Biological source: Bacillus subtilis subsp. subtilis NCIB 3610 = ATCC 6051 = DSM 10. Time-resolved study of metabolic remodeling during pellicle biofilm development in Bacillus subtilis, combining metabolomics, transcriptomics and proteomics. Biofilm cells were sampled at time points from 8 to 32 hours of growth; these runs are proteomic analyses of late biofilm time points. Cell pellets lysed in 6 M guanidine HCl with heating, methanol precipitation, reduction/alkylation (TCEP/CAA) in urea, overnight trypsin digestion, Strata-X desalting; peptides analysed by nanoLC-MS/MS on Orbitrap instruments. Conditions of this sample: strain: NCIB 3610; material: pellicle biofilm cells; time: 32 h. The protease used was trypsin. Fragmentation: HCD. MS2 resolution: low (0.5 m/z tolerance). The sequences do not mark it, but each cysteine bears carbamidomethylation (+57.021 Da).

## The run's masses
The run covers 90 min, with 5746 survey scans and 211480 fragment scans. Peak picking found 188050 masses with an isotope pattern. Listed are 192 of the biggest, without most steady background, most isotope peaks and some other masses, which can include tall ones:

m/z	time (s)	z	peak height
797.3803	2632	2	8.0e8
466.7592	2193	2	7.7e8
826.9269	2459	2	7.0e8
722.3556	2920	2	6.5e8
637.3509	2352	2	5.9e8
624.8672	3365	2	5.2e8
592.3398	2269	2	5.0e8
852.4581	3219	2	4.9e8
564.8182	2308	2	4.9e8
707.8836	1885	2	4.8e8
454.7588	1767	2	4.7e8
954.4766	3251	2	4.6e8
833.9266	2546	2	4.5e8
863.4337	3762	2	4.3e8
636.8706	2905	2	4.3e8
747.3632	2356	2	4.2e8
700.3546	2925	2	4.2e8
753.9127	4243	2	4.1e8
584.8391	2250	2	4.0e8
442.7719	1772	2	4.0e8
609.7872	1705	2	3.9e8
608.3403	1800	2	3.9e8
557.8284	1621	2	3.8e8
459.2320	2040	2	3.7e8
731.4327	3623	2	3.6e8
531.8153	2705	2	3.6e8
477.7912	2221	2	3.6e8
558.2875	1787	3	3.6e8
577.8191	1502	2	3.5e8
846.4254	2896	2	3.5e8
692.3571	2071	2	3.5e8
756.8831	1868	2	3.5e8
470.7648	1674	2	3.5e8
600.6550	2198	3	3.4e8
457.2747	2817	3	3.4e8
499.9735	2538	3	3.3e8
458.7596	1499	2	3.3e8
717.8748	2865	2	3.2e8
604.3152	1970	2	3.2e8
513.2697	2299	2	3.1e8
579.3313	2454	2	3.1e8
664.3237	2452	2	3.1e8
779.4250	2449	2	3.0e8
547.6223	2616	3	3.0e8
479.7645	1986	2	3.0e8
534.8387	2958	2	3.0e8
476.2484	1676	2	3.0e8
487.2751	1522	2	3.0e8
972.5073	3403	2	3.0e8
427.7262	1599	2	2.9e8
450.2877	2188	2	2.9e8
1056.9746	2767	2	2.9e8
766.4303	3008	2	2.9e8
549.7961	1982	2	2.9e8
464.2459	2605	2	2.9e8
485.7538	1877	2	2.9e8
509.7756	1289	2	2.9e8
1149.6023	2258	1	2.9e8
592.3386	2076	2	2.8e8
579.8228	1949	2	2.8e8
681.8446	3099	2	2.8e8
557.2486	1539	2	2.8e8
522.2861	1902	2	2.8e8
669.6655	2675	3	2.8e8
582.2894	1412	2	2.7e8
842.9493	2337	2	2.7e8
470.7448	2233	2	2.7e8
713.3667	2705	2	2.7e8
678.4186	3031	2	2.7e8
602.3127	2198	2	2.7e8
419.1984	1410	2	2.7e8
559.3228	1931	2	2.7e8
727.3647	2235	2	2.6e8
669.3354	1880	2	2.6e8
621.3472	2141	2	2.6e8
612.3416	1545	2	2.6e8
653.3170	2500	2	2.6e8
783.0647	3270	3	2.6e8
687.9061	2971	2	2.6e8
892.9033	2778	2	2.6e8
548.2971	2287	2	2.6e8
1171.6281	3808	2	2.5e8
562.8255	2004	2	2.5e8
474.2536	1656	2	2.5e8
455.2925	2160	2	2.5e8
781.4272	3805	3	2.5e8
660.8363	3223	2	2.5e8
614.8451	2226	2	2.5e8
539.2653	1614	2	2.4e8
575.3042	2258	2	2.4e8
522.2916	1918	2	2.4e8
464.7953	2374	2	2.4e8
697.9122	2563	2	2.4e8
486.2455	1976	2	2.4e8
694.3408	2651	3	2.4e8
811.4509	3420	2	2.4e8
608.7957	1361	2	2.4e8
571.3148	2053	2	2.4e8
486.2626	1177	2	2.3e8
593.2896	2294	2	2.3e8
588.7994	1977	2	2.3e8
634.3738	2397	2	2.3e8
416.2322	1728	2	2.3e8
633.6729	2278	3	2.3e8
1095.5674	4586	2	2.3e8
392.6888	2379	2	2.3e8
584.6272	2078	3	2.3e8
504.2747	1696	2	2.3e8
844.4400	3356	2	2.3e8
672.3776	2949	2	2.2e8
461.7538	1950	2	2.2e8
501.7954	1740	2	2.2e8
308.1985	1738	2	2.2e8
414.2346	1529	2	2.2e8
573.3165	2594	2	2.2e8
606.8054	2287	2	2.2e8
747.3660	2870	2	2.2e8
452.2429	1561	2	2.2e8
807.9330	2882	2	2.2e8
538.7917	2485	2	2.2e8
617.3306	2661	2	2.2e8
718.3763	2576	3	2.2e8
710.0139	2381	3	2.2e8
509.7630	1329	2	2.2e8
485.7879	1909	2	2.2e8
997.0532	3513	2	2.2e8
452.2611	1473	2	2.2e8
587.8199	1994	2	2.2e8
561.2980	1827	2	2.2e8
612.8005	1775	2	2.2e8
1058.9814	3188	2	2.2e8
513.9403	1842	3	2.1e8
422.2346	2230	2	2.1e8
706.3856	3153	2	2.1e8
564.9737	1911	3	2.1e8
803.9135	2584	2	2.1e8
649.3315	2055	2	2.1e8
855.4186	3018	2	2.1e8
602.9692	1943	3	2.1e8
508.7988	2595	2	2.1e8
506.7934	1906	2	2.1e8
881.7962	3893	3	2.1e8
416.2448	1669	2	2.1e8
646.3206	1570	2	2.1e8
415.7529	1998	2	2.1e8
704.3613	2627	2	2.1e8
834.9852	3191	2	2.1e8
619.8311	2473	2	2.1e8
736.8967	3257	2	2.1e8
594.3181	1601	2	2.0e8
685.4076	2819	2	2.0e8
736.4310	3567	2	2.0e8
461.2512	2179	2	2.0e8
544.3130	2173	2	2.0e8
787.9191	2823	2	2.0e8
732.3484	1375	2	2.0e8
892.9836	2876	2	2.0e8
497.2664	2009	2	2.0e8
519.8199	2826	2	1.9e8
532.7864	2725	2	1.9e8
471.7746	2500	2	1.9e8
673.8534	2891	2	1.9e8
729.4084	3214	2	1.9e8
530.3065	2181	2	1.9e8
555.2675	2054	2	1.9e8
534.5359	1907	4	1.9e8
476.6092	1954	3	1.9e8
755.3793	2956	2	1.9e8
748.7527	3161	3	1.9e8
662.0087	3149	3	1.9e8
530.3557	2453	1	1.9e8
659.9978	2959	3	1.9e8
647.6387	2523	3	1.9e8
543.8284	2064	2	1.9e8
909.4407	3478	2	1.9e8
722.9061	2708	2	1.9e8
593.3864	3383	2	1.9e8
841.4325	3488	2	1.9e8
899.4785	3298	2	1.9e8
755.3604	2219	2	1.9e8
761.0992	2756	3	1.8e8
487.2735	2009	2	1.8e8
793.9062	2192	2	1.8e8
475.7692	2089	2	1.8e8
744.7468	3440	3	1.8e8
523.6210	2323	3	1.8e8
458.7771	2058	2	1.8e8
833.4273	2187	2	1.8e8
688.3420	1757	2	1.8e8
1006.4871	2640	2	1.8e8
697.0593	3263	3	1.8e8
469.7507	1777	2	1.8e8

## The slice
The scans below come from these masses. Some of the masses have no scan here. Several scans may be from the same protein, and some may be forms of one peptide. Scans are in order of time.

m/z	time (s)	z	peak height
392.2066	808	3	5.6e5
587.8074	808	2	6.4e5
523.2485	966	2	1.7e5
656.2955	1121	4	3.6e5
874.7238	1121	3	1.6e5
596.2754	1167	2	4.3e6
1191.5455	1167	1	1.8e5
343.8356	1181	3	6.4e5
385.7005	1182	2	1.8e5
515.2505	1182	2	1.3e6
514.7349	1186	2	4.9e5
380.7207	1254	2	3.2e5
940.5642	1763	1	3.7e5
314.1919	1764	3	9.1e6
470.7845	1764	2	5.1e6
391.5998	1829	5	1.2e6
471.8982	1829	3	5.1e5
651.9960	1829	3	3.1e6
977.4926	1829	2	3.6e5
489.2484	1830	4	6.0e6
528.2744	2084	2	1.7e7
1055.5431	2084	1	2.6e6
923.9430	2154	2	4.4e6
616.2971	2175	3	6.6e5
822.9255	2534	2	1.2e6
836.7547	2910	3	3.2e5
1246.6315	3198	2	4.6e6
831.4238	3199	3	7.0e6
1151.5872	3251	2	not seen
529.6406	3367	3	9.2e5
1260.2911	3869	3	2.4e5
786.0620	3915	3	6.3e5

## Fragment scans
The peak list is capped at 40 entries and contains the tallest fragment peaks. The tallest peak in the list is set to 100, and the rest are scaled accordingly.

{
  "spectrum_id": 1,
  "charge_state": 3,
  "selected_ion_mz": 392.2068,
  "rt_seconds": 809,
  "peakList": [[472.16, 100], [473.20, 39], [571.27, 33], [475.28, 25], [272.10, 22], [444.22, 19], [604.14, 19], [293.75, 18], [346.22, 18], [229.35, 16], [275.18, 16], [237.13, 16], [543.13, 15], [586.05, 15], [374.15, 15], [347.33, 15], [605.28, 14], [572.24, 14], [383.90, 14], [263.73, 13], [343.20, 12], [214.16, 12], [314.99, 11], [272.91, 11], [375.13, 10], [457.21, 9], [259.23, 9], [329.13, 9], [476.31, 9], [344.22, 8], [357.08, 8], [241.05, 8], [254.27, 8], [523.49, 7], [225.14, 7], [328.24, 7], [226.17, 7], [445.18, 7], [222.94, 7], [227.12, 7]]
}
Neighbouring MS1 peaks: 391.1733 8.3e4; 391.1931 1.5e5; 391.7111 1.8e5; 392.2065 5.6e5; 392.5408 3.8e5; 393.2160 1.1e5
Best hit: GREEVEEAKK
P(correct): 99%
Source protein: 2-oxoisovalerate dehydrogenase subunit alpha (bfmBAA, P37940)
Matched peaks:
214.16 b2
275.18 y2
328.24 y3-H2O
343.20 b3
346.22 y3
444.22 a4
472.16 b4
473.20 b4 isotope
475.28 y4
476.31 y4 isotope
571.27 b5
572.24 b5 isotope

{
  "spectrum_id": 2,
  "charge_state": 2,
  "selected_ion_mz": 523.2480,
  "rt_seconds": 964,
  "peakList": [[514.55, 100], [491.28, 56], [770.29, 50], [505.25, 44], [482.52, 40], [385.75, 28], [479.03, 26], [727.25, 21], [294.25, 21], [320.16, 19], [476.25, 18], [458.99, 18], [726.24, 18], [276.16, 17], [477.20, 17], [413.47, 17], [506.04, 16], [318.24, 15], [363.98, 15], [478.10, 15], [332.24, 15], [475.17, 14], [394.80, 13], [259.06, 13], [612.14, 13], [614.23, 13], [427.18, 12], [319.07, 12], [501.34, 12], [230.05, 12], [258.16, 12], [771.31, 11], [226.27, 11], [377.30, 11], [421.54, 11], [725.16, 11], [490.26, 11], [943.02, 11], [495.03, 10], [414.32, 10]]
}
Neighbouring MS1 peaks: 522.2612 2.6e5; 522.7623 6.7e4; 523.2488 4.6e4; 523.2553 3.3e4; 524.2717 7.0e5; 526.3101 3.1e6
Best hit: QM(ox)PGHFGQK
P(correct): 98%
Source protein: 2-oxoisovalerate dehydrogenase subunit alpha (bfmBAA, P37940)
Matched peaks:
258.16 b2-H2O or y2-NH3
259.06 b2-NH3
276.16 b2
332.24 y3
385.75 y7++
514.55 prec-H2O++
770.29 y7

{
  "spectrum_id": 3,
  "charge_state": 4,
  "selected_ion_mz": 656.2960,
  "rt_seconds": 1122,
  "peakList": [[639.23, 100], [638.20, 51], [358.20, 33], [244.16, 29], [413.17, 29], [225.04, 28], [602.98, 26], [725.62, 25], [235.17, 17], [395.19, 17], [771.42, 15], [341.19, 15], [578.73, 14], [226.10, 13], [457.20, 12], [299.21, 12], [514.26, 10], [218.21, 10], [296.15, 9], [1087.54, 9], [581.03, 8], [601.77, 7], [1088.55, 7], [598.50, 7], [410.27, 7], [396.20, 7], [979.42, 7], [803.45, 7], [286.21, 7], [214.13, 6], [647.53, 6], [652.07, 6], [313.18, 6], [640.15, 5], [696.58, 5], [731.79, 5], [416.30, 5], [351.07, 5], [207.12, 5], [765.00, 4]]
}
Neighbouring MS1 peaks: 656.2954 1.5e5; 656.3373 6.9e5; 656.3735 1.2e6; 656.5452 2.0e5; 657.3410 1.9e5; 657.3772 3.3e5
Best hit: LTPHSSDDDDSSYRGREEVEEAK
P(correct): 90%
Source protein: 2-oxoisovalerate dehydrogenase subunit alpha (bfmBAA, P37940)
Matched peaks:
218.21 y2
225.04 b4++
514.26 y13+++
601.77 y10++
652.07 prec-H2O++++
696.58 y18+++
725.62 y19+++
771.42 y20+++
803.45 y21+++
1087.54 y19++

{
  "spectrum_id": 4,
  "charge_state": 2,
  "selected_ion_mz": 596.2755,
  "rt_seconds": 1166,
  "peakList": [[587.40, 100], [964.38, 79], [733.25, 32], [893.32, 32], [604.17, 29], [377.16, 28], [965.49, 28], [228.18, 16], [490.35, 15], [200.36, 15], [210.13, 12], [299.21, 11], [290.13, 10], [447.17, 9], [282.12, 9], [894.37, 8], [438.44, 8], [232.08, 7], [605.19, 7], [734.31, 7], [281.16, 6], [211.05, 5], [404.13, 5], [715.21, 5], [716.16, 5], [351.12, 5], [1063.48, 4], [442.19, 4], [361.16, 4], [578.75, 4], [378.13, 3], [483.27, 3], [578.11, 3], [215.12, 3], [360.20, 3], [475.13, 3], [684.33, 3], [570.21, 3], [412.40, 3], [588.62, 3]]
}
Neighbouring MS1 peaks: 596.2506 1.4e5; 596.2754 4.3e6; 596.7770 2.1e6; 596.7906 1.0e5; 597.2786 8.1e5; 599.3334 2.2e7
Best hit: QVACENISDR
P(correct): 99%
Source protein: 2-oxoisovalerate dehydrogenase subunit alpha (bfmBAA, P37940)
Matched peaks:
200.36 a2
210.13 b2-H2O
228.18 b2
281.16 b3-H2O
282.12 b3-NH3
290.13 y2
299.21 b3
360.20 y3-NH3
377.16 y3
378.13 y3 isotope
438.44 y7-H2O++
442.19 b4-NH3
447.17 y7++
490.35 y4
570.21 b5-H2O
587.40 prec-H2O++
604.17 y5
605.19 y5 isotope
684.33 b6-H2O
715.21 y6-H2O
733.25 y6
734.31 y6 isotope
893.32 y7
894.37 y7 isotope
964.38 y8
965.49 y8 isotope
1063.48 y9

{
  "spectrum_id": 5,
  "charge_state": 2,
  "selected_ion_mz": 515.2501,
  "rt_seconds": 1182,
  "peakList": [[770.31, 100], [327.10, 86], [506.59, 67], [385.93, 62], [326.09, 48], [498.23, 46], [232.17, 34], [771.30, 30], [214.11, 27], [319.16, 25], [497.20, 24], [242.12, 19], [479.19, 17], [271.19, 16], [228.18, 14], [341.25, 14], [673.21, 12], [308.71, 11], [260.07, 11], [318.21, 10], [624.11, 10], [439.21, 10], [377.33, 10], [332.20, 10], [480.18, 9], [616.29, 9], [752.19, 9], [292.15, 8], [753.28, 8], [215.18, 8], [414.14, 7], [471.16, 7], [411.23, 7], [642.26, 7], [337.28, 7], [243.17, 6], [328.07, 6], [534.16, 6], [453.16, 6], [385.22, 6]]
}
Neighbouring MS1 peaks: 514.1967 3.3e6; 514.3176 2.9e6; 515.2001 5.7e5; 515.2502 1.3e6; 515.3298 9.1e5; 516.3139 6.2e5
Against scan 2, this peptide measures about 16.00 Da lighter. The peaks in common include scan 2's y3, y7 and y7++. Moved by the same mass: that scan's b2 to 260.07.
Best hit: QMPGHFGQK
P(correct): 99%
Source protein: 2-oxoisovalerate dehydrogenase subunit alpha (bfmBAA, P37940)
Matched peaks:
232.17 a2
242.12 b2-H2O
260.07 b2
308.71 y5++
332.20 y3
337.28 y6++
385.93 y7++
414.14 b4
479.19 y4
506.59 prec-H2O++
534.16 b5-NH3
616.29 y5
673.21 y6
770.31 y7
771.30 y7 isotope

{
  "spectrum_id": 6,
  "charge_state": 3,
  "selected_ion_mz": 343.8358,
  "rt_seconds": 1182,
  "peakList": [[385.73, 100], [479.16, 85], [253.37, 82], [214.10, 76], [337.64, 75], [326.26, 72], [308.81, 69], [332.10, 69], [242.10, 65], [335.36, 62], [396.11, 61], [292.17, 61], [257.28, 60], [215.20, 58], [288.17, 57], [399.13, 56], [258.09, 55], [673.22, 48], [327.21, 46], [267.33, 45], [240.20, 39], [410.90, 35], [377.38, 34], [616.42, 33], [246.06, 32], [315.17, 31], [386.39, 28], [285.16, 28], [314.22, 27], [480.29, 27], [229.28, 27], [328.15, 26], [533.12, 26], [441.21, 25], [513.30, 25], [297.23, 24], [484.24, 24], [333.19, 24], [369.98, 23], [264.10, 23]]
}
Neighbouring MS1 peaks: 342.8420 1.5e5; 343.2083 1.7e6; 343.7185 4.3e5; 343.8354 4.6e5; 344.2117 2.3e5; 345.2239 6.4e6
The same neutral mass as scan 5, at another charge and at about the same time. The peaks in common include scan 5's y3, y4, y5, y5++, y6 and y7++.
Best hit: QMPGHFGQK
P(correct): 99%
Source protein: 2-oxoisovalerate dehydrogenase subunit alpha (bfmBAA, P37940)
Matched peaks:
240.20 y4++
308.81 y5++
314.22 y3-H2O
332.10 y3
385.73 y7++
479.16 y4
480.29 y4 isotope
533.12 b5-H2O
616.42 y5
673.22 y6

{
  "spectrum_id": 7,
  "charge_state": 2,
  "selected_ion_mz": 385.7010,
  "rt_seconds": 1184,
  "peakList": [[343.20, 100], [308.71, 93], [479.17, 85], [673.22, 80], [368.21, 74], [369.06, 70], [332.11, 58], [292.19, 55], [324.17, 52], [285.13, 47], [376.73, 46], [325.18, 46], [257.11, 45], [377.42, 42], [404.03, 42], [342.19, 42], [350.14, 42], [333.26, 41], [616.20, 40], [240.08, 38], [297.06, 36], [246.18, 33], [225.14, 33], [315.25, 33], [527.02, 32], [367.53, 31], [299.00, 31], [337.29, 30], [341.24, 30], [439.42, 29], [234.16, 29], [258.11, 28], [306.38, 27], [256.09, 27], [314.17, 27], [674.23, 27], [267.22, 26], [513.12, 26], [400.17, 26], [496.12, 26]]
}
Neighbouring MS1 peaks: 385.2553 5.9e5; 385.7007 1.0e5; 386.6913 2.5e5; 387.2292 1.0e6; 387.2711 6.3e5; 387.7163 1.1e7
Against scan 6, the neutral mass is about 259.10 Da lighter. The two peak together, so the shorter may have broken off the longer in the ion source. Shared peaks include scan 6's y3, y4, y4++, y5, y5++ and y6.
Best hit: PGHFGQK
P(correct): 99%
Source protein: 2-oxoisovalerate dehydrogenase subunit alpha (bfmBAA, P37940)
Matched peaks:
240.08 y4++
257.11 y2-H2O
292.19 b3
308.71 y5++
314.17 y3-H2O
332.11 y3
337.29 y6++
376.73 prec-H2O++
479.17 y4
496.12 b5
616.20 y5
673.22 y6
674.23 y6 isotope

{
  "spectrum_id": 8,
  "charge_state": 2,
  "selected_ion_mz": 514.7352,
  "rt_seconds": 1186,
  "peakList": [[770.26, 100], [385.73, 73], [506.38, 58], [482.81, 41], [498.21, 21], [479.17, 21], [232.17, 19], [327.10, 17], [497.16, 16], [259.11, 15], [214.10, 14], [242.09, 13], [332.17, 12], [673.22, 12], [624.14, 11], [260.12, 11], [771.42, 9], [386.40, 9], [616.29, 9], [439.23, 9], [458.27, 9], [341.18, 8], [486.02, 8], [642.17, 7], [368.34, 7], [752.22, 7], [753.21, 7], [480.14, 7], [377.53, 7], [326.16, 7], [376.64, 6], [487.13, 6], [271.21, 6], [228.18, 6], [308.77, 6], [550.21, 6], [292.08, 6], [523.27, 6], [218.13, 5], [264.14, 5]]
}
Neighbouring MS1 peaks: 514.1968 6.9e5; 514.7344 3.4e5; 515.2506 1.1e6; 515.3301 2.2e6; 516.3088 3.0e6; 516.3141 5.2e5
Relative to scan 2, the neutral mass is about 17.03 Da lighter. Shared peaks include that scan's y3, y7 and y7++. Moved by the same mass: scan 2's b2 to 259.11.
Best hit: (pyro)-QM(ox)PGHFGQK
P(correct): 99%
Source protein: 2-oxoisovalerate dehydrogenase subunit alpha (bfmBAA, P37940)
Matched peaks:
242.09 b2-NH3
259.11 b2
308.77 y5++
332.17 y3
385.73 y7++
479.17 y4
480.14 y4 isotope
550.21 b5
616.29 y5
673.22 y6
770.26 y7
771.42 y7 isotope

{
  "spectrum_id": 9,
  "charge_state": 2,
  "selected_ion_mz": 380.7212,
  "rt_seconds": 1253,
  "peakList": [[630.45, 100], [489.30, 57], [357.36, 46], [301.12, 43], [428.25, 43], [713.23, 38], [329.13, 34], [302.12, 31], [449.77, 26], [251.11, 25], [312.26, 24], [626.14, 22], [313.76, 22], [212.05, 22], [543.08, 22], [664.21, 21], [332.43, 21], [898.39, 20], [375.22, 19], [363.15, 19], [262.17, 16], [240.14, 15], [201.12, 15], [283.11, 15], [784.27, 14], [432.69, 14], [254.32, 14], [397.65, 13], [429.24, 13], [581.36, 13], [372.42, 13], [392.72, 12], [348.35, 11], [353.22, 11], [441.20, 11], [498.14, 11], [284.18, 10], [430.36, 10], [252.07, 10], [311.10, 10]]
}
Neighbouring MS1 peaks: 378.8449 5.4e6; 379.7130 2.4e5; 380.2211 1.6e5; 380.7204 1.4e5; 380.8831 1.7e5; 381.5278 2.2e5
Best hit: not identified

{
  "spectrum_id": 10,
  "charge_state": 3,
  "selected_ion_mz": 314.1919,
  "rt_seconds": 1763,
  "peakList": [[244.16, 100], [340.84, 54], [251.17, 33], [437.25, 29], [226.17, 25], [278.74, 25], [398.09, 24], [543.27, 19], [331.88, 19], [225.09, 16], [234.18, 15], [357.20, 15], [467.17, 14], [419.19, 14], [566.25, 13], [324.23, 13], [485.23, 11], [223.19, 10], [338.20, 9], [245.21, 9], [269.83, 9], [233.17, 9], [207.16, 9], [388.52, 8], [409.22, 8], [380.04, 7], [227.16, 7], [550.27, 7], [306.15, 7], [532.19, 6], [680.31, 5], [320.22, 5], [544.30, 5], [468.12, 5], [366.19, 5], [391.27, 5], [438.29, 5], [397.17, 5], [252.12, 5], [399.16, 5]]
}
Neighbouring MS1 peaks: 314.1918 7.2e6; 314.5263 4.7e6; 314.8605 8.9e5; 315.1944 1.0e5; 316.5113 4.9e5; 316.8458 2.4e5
Best hit: FIHSVLPK
P(correct): 99%
Source protein: Ribulose-phosphate 3-epimerase (rpe, O34557)
Matched peaks:
233.17 a2
234.18 b4-H2O++
244.16 y2
340.84 y6++
357.20 y3
397.17 y7++
398.09 b3 or b7++
467.17 b4-H2O
468.12 b4-H2O isotope
485.23 b4
543.27 y5
544.30 y5 isotope
566.25 b5-H2O
680.31 y6

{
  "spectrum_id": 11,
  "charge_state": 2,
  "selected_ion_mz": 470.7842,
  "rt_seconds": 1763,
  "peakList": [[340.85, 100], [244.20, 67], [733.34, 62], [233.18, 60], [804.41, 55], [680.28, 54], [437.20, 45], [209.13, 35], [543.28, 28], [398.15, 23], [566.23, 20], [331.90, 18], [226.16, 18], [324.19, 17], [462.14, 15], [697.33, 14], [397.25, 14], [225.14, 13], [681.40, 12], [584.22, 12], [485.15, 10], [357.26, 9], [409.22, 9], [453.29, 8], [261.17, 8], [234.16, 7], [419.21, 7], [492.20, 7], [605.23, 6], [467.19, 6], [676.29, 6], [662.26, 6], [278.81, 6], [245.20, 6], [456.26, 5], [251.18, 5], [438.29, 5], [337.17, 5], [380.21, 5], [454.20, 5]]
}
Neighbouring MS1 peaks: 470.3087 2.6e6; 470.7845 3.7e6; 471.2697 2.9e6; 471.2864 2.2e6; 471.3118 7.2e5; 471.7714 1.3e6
The same neutral mass as scan 10, in a different charge state and at about the same time. Recurring here: scan 10's b4, y2, y3, y5, y6, y6++ and y7++.
Best hit: FIHSVLPK
P(correct): 99%
Source protein: Ribulose-phosphate 3-epimerase (rpe, O34557)
Matched peaks:
226.16 y2-H2O
233.18 a2
244.20 y2
261.17 b2
340.85 y6++
357.26 y3
380.21 b3-H2O
397.25 y7++
398.15 b3
456.26 y4
467.19 b4-H2O
485.15 b4
543.28 y5
566.23 b5-H2O
584.22 b5
662.26 y6-H2O
680.28 y6
681.40 y6 isotope
697.33 b6

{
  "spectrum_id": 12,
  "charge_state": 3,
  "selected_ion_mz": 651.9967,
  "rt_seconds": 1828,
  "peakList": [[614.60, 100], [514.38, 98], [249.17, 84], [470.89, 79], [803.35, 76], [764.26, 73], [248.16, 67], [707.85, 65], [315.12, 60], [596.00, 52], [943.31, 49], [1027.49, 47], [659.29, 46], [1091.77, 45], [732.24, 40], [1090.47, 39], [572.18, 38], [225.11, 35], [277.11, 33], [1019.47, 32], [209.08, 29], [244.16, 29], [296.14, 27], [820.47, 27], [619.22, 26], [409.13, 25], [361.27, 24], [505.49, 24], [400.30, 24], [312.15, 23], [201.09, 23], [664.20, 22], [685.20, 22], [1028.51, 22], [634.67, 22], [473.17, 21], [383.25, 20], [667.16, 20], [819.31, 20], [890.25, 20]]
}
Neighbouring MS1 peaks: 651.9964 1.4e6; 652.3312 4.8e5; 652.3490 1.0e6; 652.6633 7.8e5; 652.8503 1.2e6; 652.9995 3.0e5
Best hit: AGADILSVHAEACPHLHR
P(correct): 99%
Source protein: Ribulose-phosphate 3-epimerase (rpe, O34557)
Matched peaks:
312.15 y2
315.12 b4
614.60 y10++
659.29 y5
664.20 y11++
764.26 y13++
819.31 y6
820.47 y14++
890.25 y7 or b17++
1019.47 y8
1090.47 y9

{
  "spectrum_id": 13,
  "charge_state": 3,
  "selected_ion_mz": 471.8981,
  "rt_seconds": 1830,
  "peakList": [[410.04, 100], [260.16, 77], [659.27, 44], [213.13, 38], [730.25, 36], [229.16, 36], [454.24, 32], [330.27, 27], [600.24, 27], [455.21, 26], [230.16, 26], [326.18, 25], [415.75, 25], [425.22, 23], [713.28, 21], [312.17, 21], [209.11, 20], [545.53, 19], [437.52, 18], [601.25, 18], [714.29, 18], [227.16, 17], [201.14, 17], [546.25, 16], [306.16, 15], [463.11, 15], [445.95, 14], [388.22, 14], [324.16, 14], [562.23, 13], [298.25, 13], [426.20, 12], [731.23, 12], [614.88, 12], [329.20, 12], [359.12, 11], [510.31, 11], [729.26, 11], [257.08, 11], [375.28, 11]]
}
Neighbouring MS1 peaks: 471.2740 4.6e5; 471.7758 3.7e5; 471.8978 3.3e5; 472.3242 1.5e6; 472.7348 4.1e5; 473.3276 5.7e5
Best hit: SVHAEACPHLHR
P(correct): 99%
Source protein: Ribulose-phosphate 3-epimerase (rpe, O34557)
Matched peaks:
213.13 y3++
298.25 b6++
306.16 b3-H2O
312.17 y2
324.16 b3
410.04 y6++ or y10+++
425.22 y3
445.95 y7++
510.31 y8++
562.23 y4
659.27 y5

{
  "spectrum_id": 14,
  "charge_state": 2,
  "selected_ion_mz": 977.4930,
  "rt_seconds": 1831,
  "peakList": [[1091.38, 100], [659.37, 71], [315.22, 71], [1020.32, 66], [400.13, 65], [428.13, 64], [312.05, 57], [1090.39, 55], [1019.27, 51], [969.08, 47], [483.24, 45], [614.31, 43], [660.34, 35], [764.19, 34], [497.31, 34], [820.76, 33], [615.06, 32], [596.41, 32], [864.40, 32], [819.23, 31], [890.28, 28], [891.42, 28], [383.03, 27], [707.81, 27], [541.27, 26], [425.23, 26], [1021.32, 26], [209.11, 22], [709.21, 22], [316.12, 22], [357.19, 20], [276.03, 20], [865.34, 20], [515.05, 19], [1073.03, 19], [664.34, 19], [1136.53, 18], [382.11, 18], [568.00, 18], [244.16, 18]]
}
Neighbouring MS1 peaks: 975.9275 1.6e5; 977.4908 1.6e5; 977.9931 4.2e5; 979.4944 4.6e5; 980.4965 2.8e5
The same neutral mass as scan 12, in a different charge state and at about the same time. Shared peaks include that scan's y2, y5, y6, y8, y9, y10++, y13++ and y14++.
Best hit: AGADILSVHAEACPHLHR
P(correct): 99%
Source protein: Ribulose-phosphate 3-epimerase (rpe, O34557)
Matched peaks:
312.05 y2
315.22 b4
400.13 a5
425.23 y3
428.13 b5
541.27 b6
614.31 y10++
659.37 y5
660.34 y5 isotope
709.21 b8-H2O
764.19 y13++
819.23 y6
820.76 y14++
864.40 b9
865.34 b9 isotope
890.28 y7
1019.27 y8
1090.39 y9

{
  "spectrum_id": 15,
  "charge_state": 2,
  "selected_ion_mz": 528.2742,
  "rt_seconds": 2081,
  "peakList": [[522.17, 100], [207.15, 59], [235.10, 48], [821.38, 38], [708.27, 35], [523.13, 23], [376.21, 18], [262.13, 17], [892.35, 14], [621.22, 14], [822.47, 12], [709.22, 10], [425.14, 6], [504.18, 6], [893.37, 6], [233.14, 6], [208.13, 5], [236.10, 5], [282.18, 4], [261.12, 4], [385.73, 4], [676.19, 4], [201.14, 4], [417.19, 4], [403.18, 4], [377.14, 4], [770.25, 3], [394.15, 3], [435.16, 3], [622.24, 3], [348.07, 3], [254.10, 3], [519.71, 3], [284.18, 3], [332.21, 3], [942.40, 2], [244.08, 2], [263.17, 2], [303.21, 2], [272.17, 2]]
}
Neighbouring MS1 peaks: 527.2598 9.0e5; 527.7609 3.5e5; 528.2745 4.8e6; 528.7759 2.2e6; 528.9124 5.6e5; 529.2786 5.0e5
Best hit: YAISVPYDK
P(correct): 99%
Source protein: 2-oxoisovalerate dehydrogenase subunit alpha (bfmBAA, P37940)
Matched peaks:
207.15 a2
235.10 b2
244.08 y2-H2O
262.13 y2
348.07 b3
417.19 b4-H2O
425.14 y3
435.16 b4
504.18 y4-H2O
522.17 y4
523.13 y4 isotope
621.22 y5
622.24 y5 isotope
708.27 y6
709.22 y6 isotope
821.38 y7
822.47 y7 isotope
892.35 y8
893.37 y8 isotope

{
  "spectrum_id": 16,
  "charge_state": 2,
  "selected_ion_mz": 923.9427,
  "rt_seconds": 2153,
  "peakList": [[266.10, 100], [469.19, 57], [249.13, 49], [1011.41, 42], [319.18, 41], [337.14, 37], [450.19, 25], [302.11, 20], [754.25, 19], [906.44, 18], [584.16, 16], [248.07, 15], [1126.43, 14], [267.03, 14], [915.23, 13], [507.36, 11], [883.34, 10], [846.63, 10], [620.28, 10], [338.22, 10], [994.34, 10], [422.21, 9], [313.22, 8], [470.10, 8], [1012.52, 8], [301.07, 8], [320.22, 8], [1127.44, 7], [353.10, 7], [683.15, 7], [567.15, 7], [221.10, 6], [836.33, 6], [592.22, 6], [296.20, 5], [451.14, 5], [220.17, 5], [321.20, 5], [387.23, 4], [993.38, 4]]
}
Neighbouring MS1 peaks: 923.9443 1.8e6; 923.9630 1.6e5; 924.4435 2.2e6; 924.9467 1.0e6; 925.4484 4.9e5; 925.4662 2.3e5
Best hit: HQALGLTDQEAVDMYR
P(correct): 99%
Source protein: 2-oxoisovalerate dehydrogenase subunit alpha (bfmBAA, P37940)
Matched peaks:
248.07 b2-H2O
249.13 b2-NH3
266.10 b2
319.18 b3-H2O
337.14 b3
422.21 a4
450.19 b4
469.19 y3
470.10 y3 isotope
507.36 b5
567.15 y4-NH3
584.16 y4
592.22 a6
620.28 b6
683.15 y5
754.25 y6
836.33 b8
883.34 y7
993.38 y8-H2O
994.34 y8-NH3
1011.41 y8
1012.52 y8 isotope
1126.43 y9
1127.44 y9 isotope

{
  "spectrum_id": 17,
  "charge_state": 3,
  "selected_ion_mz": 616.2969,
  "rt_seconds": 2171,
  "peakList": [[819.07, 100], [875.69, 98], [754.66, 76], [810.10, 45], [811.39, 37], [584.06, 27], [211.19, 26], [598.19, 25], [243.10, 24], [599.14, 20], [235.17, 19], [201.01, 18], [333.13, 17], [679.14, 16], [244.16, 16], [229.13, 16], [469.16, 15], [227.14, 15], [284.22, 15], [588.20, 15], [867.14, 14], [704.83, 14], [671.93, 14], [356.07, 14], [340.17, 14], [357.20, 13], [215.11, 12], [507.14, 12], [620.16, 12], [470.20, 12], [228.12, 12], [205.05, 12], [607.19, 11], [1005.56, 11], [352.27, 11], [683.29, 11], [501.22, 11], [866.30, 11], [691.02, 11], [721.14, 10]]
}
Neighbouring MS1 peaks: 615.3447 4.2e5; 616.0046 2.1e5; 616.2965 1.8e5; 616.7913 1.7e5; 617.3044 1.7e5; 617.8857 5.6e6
The same neutral mass as scan 16, at another charge and at about the same time. The peaks in common include that scan's b5, b6, y3, y4 and y5.
Best hit: HQALGLTDQEAVDMYR
P(correct): 90%
Source protein: 2-oxoisovalerate dehydrogenase subunit alpha (bfmBAA, P37940)
Matched peaks:
235.17 y3++
469.16 y3
507.14 b5
584.06 y4
620.16 b6
683.29 y5
866.30 y7-NH3

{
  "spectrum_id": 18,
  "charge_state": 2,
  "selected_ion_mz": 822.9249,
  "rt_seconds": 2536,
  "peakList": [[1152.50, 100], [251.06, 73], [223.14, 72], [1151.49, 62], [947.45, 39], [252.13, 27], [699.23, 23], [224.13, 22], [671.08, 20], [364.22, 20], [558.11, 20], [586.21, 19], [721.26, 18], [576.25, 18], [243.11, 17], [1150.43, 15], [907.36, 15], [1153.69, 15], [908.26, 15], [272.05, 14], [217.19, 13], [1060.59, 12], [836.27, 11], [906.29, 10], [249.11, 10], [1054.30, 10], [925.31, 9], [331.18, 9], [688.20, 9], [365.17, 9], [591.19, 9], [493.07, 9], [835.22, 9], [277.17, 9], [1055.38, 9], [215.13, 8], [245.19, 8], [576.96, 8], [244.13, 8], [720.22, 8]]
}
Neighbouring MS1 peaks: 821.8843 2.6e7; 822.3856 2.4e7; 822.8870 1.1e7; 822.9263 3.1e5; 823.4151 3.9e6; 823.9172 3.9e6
Best hit: no confident match

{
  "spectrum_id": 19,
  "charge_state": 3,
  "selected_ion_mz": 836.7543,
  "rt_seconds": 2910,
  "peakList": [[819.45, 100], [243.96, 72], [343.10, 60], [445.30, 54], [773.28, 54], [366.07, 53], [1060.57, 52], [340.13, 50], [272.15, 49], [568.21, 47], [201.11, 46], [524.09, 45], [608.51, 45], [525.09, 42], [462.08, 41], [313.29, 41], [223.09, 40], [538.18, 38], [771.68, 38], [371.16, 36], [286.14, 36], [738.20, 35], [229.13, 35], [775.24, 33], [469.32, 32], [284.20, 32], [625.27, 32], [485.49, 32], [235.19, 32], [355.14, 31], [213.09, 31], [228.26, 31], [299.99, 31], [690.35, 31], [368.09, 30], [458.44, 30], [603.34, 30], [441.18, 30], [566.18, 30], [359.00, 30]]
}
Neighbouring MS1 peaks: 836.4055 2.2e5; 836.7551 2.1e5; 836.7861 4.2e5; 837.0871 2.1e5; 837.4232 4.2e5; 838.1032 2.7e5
Best hit: AIGYGM(ox)PGVTVNGNDPLEVYQAVK
P(correct): 60%
Source protein: 2-oxoisovalerate dehydrogenase subunit alpha (bfmBAA, P37940), if the peptide is right
Matched peaks:
228.26 y2-H2O
445.30 y4
462.08 b5
608.51 y5
773.28 y14++

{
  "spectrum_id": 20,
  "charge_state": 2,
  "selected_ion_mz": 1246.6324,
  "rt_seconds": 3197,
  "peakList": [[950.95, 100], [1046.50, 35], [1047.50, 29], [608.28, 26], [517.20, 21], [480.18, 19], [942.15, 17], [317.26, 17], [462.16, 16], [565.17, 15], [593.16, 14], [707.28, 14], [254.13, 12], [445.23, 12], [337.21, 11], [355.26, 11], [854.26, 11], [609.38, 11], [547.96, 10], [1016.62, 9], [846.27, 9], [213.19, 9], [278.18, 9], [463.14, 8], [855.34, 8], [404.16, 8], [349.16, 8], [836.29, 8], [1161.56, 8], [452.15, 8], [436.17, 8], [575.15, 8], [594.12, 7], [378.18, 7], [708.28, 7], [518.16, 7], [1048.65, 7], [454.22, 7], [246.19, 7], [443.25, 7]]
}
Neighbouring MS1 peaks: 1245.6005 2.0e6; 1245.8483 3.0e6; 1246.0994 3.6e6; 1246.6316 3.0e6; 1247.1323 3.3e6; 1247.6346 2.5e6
Best hit: AIGYGMPGVTVNGNDPLEVYQAVK
P(correct): 90%
Source protein: 2-oxoisovalerate dehydrogenase subunit alpha (bfmBAA, P37940)
Matched peaks:
246.19 y2
317.26 y3
445.23 y4
462.16 b5
565.17 a6
575.15 b6-H2O
593.16 b6
594.12 b6 isotope
608.28 y5
609.38 y5 isotope
707.28 y6
708.28 y6 isotope
836.29 y7
846.27 b9
950.95 y18++
1046.50 y9 or b11
1161.56 y10

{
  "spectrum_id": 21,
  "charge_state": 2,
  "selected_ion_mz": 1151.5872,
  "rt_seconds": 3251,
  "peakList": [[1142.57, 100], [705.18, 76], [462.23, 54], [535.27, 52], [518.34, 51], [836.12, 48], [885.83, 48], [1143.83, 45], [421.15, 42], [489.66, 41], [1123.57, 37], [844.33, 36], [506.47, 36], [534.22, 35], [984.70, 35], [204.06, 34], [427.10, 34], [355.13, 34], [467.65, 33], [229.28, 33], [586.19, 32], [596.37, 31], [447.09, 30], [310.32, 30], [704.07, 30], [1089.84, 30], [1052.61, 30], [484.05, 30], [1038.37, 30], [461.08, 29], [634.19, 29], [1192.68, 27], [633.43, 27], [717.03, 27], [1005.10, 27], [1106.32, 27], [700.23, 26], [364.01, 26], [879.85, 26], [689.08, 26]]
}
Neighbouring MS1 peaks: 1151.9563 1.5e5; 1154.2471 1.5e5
Best hit: none found

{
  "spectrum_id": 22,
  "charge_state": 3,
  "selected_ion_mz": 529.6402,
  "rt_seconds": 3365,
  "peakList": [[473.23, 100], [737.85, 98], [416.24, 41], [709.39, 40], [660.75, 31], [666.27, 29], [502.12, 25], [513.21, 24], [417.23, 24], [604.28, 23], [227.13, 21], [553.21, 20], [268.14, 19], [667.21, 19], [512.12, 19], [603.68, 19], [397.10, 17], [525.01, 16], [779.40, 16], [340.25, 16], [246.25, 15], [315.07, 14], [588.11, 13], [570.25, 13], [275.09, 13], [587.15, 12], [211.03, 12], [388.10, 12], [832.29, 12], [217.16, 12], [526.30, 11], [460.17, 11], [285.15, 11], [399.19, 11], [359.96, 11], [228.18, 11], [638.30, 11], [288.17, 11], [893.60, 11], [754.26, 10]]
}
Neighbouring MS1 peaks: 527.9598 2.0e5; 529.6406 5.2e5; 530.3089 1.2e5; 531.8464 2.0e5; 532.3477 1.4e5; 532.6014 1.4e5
Best hit: IGPLGEQLILHHFL
P(correct): 99%
Source protein: Uncharacterized N-acetyltransferase YbbJ (ybbJ, Q45583)
Matched peaks:
268.14 b3
416.24 y3
473.23 y12+++
553.21 y4
604.28 y10++
660.75 y11++
666.27 y5
709.39 y12++
737.85 y13++
779.40 y6

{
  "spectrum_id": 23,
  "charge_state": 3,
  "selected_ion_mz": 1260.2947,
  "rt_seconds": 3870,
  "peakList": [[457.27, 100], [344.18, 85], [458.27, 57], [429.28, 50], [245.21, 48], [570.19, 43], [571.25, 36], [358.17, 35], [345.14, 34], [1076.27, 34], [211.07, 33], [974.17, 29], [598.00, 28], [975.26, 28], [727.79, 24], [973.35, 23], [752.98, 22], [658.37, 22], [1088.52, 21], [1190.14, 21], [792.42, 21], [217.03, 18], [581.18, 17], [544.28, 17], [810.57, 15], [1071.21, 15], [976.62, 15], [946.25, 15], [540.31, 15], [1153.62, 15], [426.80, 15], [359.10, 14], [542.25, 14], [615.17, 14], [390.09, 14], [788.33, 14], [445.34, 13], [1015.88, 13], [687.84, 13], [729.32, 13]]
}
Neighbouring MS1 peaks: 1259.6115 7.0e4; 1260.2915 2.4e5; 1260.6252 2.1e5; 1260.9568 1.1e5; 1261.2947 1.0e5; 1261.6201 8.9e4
Best hit: IPFVISCQGQEAAQVGAAFALDREMDYVLPYYR with an M+1 precursor
P(correct): 85%
Source protein: 2-oxoisovalerate dehydrogenase subunit alpha (bfmBAA, P37940)
Matched peaks:
211.07 b2
358.17 b3
429.28 a4
457.27 b4
542.25 a5
570.19 b5
581.18 y4-NH3
752.98 y11++
792.42 y6-H2O
810.57 y6 or y12++
973.35 y7
1071.21 b21-H2O++
1088.52 y8
1190.14 y31+++

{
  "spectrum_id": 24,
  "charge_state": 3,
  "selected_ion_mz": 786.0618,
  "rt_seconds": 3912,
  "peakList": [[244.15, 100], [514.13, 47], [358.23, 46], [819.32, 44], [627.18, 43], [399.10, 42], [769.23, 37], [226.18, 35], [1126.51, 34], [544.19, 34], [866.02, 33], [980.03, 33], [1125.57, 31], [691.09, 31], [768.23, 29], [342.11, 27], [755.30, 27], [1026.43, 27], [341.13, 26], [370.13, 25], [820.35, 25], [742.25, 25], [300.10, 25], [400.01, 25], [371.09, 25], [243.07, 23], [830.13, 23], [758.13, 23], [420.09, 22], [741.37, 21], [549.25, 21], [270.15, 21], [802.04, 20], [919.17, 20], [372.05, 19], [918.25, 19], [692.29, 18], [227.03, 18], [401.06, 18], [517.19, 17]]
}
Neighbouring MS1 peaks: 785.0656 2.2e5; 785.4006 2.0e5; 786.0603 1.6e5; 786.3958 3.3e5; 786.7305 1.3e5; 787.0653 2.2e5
Best hit: unidentified

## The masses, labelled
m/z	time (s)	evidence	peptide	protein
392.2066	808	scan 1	GREEVEEAKK	bfmBAA
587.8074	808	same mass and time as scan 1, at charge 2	GREEVEEAKK	bfmBAA
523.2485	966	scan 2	QM(ox)PGHFGQK	bfmBAA
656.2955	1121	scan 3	LTPHSSDDDDSSYRGREEVEEAK	bfmBAA
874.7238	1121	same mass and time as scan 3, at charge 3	LTPHSSDDDDSSYRGREEVEEAK	bfmBAA
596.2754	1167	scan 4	QVACENISDR	bfmBAA
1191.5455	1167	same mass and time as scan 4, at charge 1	QVACENISDR	bfmBAA
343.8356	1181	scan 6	QMPGHFGQK	bfmBAA
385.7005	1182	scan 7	PGHFGQK	bfmBAA
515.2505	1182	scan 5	QMPGHFGQK	bfmBAA
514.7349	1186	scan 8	(pyro)-QM(ox)PGHFGQK	bfmBAA
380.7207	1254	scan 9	unknown	-
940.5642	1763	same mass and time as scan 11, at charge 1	FIHSVLPK	rpe
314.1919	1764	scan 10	FIHSVLPK	rpe
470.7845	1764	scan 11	FIHSVLPK	rpe
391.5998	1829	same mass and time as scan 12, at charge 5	AGADILSVHAEACPHLHR	rpe
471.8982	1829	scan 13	SVHAEACPHLHR	rpe
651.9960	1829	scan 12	AGADILSVHAEACPHLHR	rpe
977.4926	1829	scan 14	AGADILSVHAEACPHLHR	rpe
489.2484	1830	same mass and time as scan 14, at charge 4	AGADILSVHAEACPHLHR	rpe
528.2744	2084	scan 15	YAISVPYDK	bfmBAA
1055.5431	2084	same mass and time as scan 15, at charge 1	YAISVPYDK	bfmBAA
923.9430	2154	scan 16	HQALGLTDQEAVDMYR	bfmBAA
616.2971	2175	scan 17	HQALGLTDQEAVDMYR	bfmBAA
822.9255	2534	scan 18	unknown	-
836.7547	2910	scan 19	AIGYGM(ox)PGVTVNGNDPLEVYQAVK (uncertain)	bfmBAA, if the peptide is right
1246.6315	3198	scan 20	AIGYGMPGVTVNGNDPLEVYQAVK	bfmBAA
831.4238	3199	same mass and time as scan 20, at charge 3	AIGYGMPGVTVNGNDPLEVYQAVK	bfmBAA
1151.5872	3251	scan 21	unknown	-
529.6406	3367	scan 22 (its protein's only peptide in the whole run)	IGPLGEQLILHHFL	ybbJ (rests on one peptide)
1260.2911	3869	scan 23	IPFVISCQGQEAAQVGAAFALDREMDYVLPYYR with an M+1 precursor	bfmBAA
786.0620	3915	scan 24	unknown	-

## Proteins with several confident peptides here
- Scans 1, 2, 3, 4, 5, 6, 7, 8, 15, 16, 17, 20 and 23: 9 peptides of 2-oxoisovalerate dehydrogenase subunit alpha (bfmBAA, P37940). These scans cover residues 6-21, 42-74, 106-114, 185-227 and 249-272 of its 330 residues. Scan 19 may belong here too.
- Scans 10, 11, 12, 13 and 14: 3 peptides of Ribulose-phosphate 3-epimerase (rpe, O34557). These scans cover residues 81-98 and 147-154 of its 217 residues.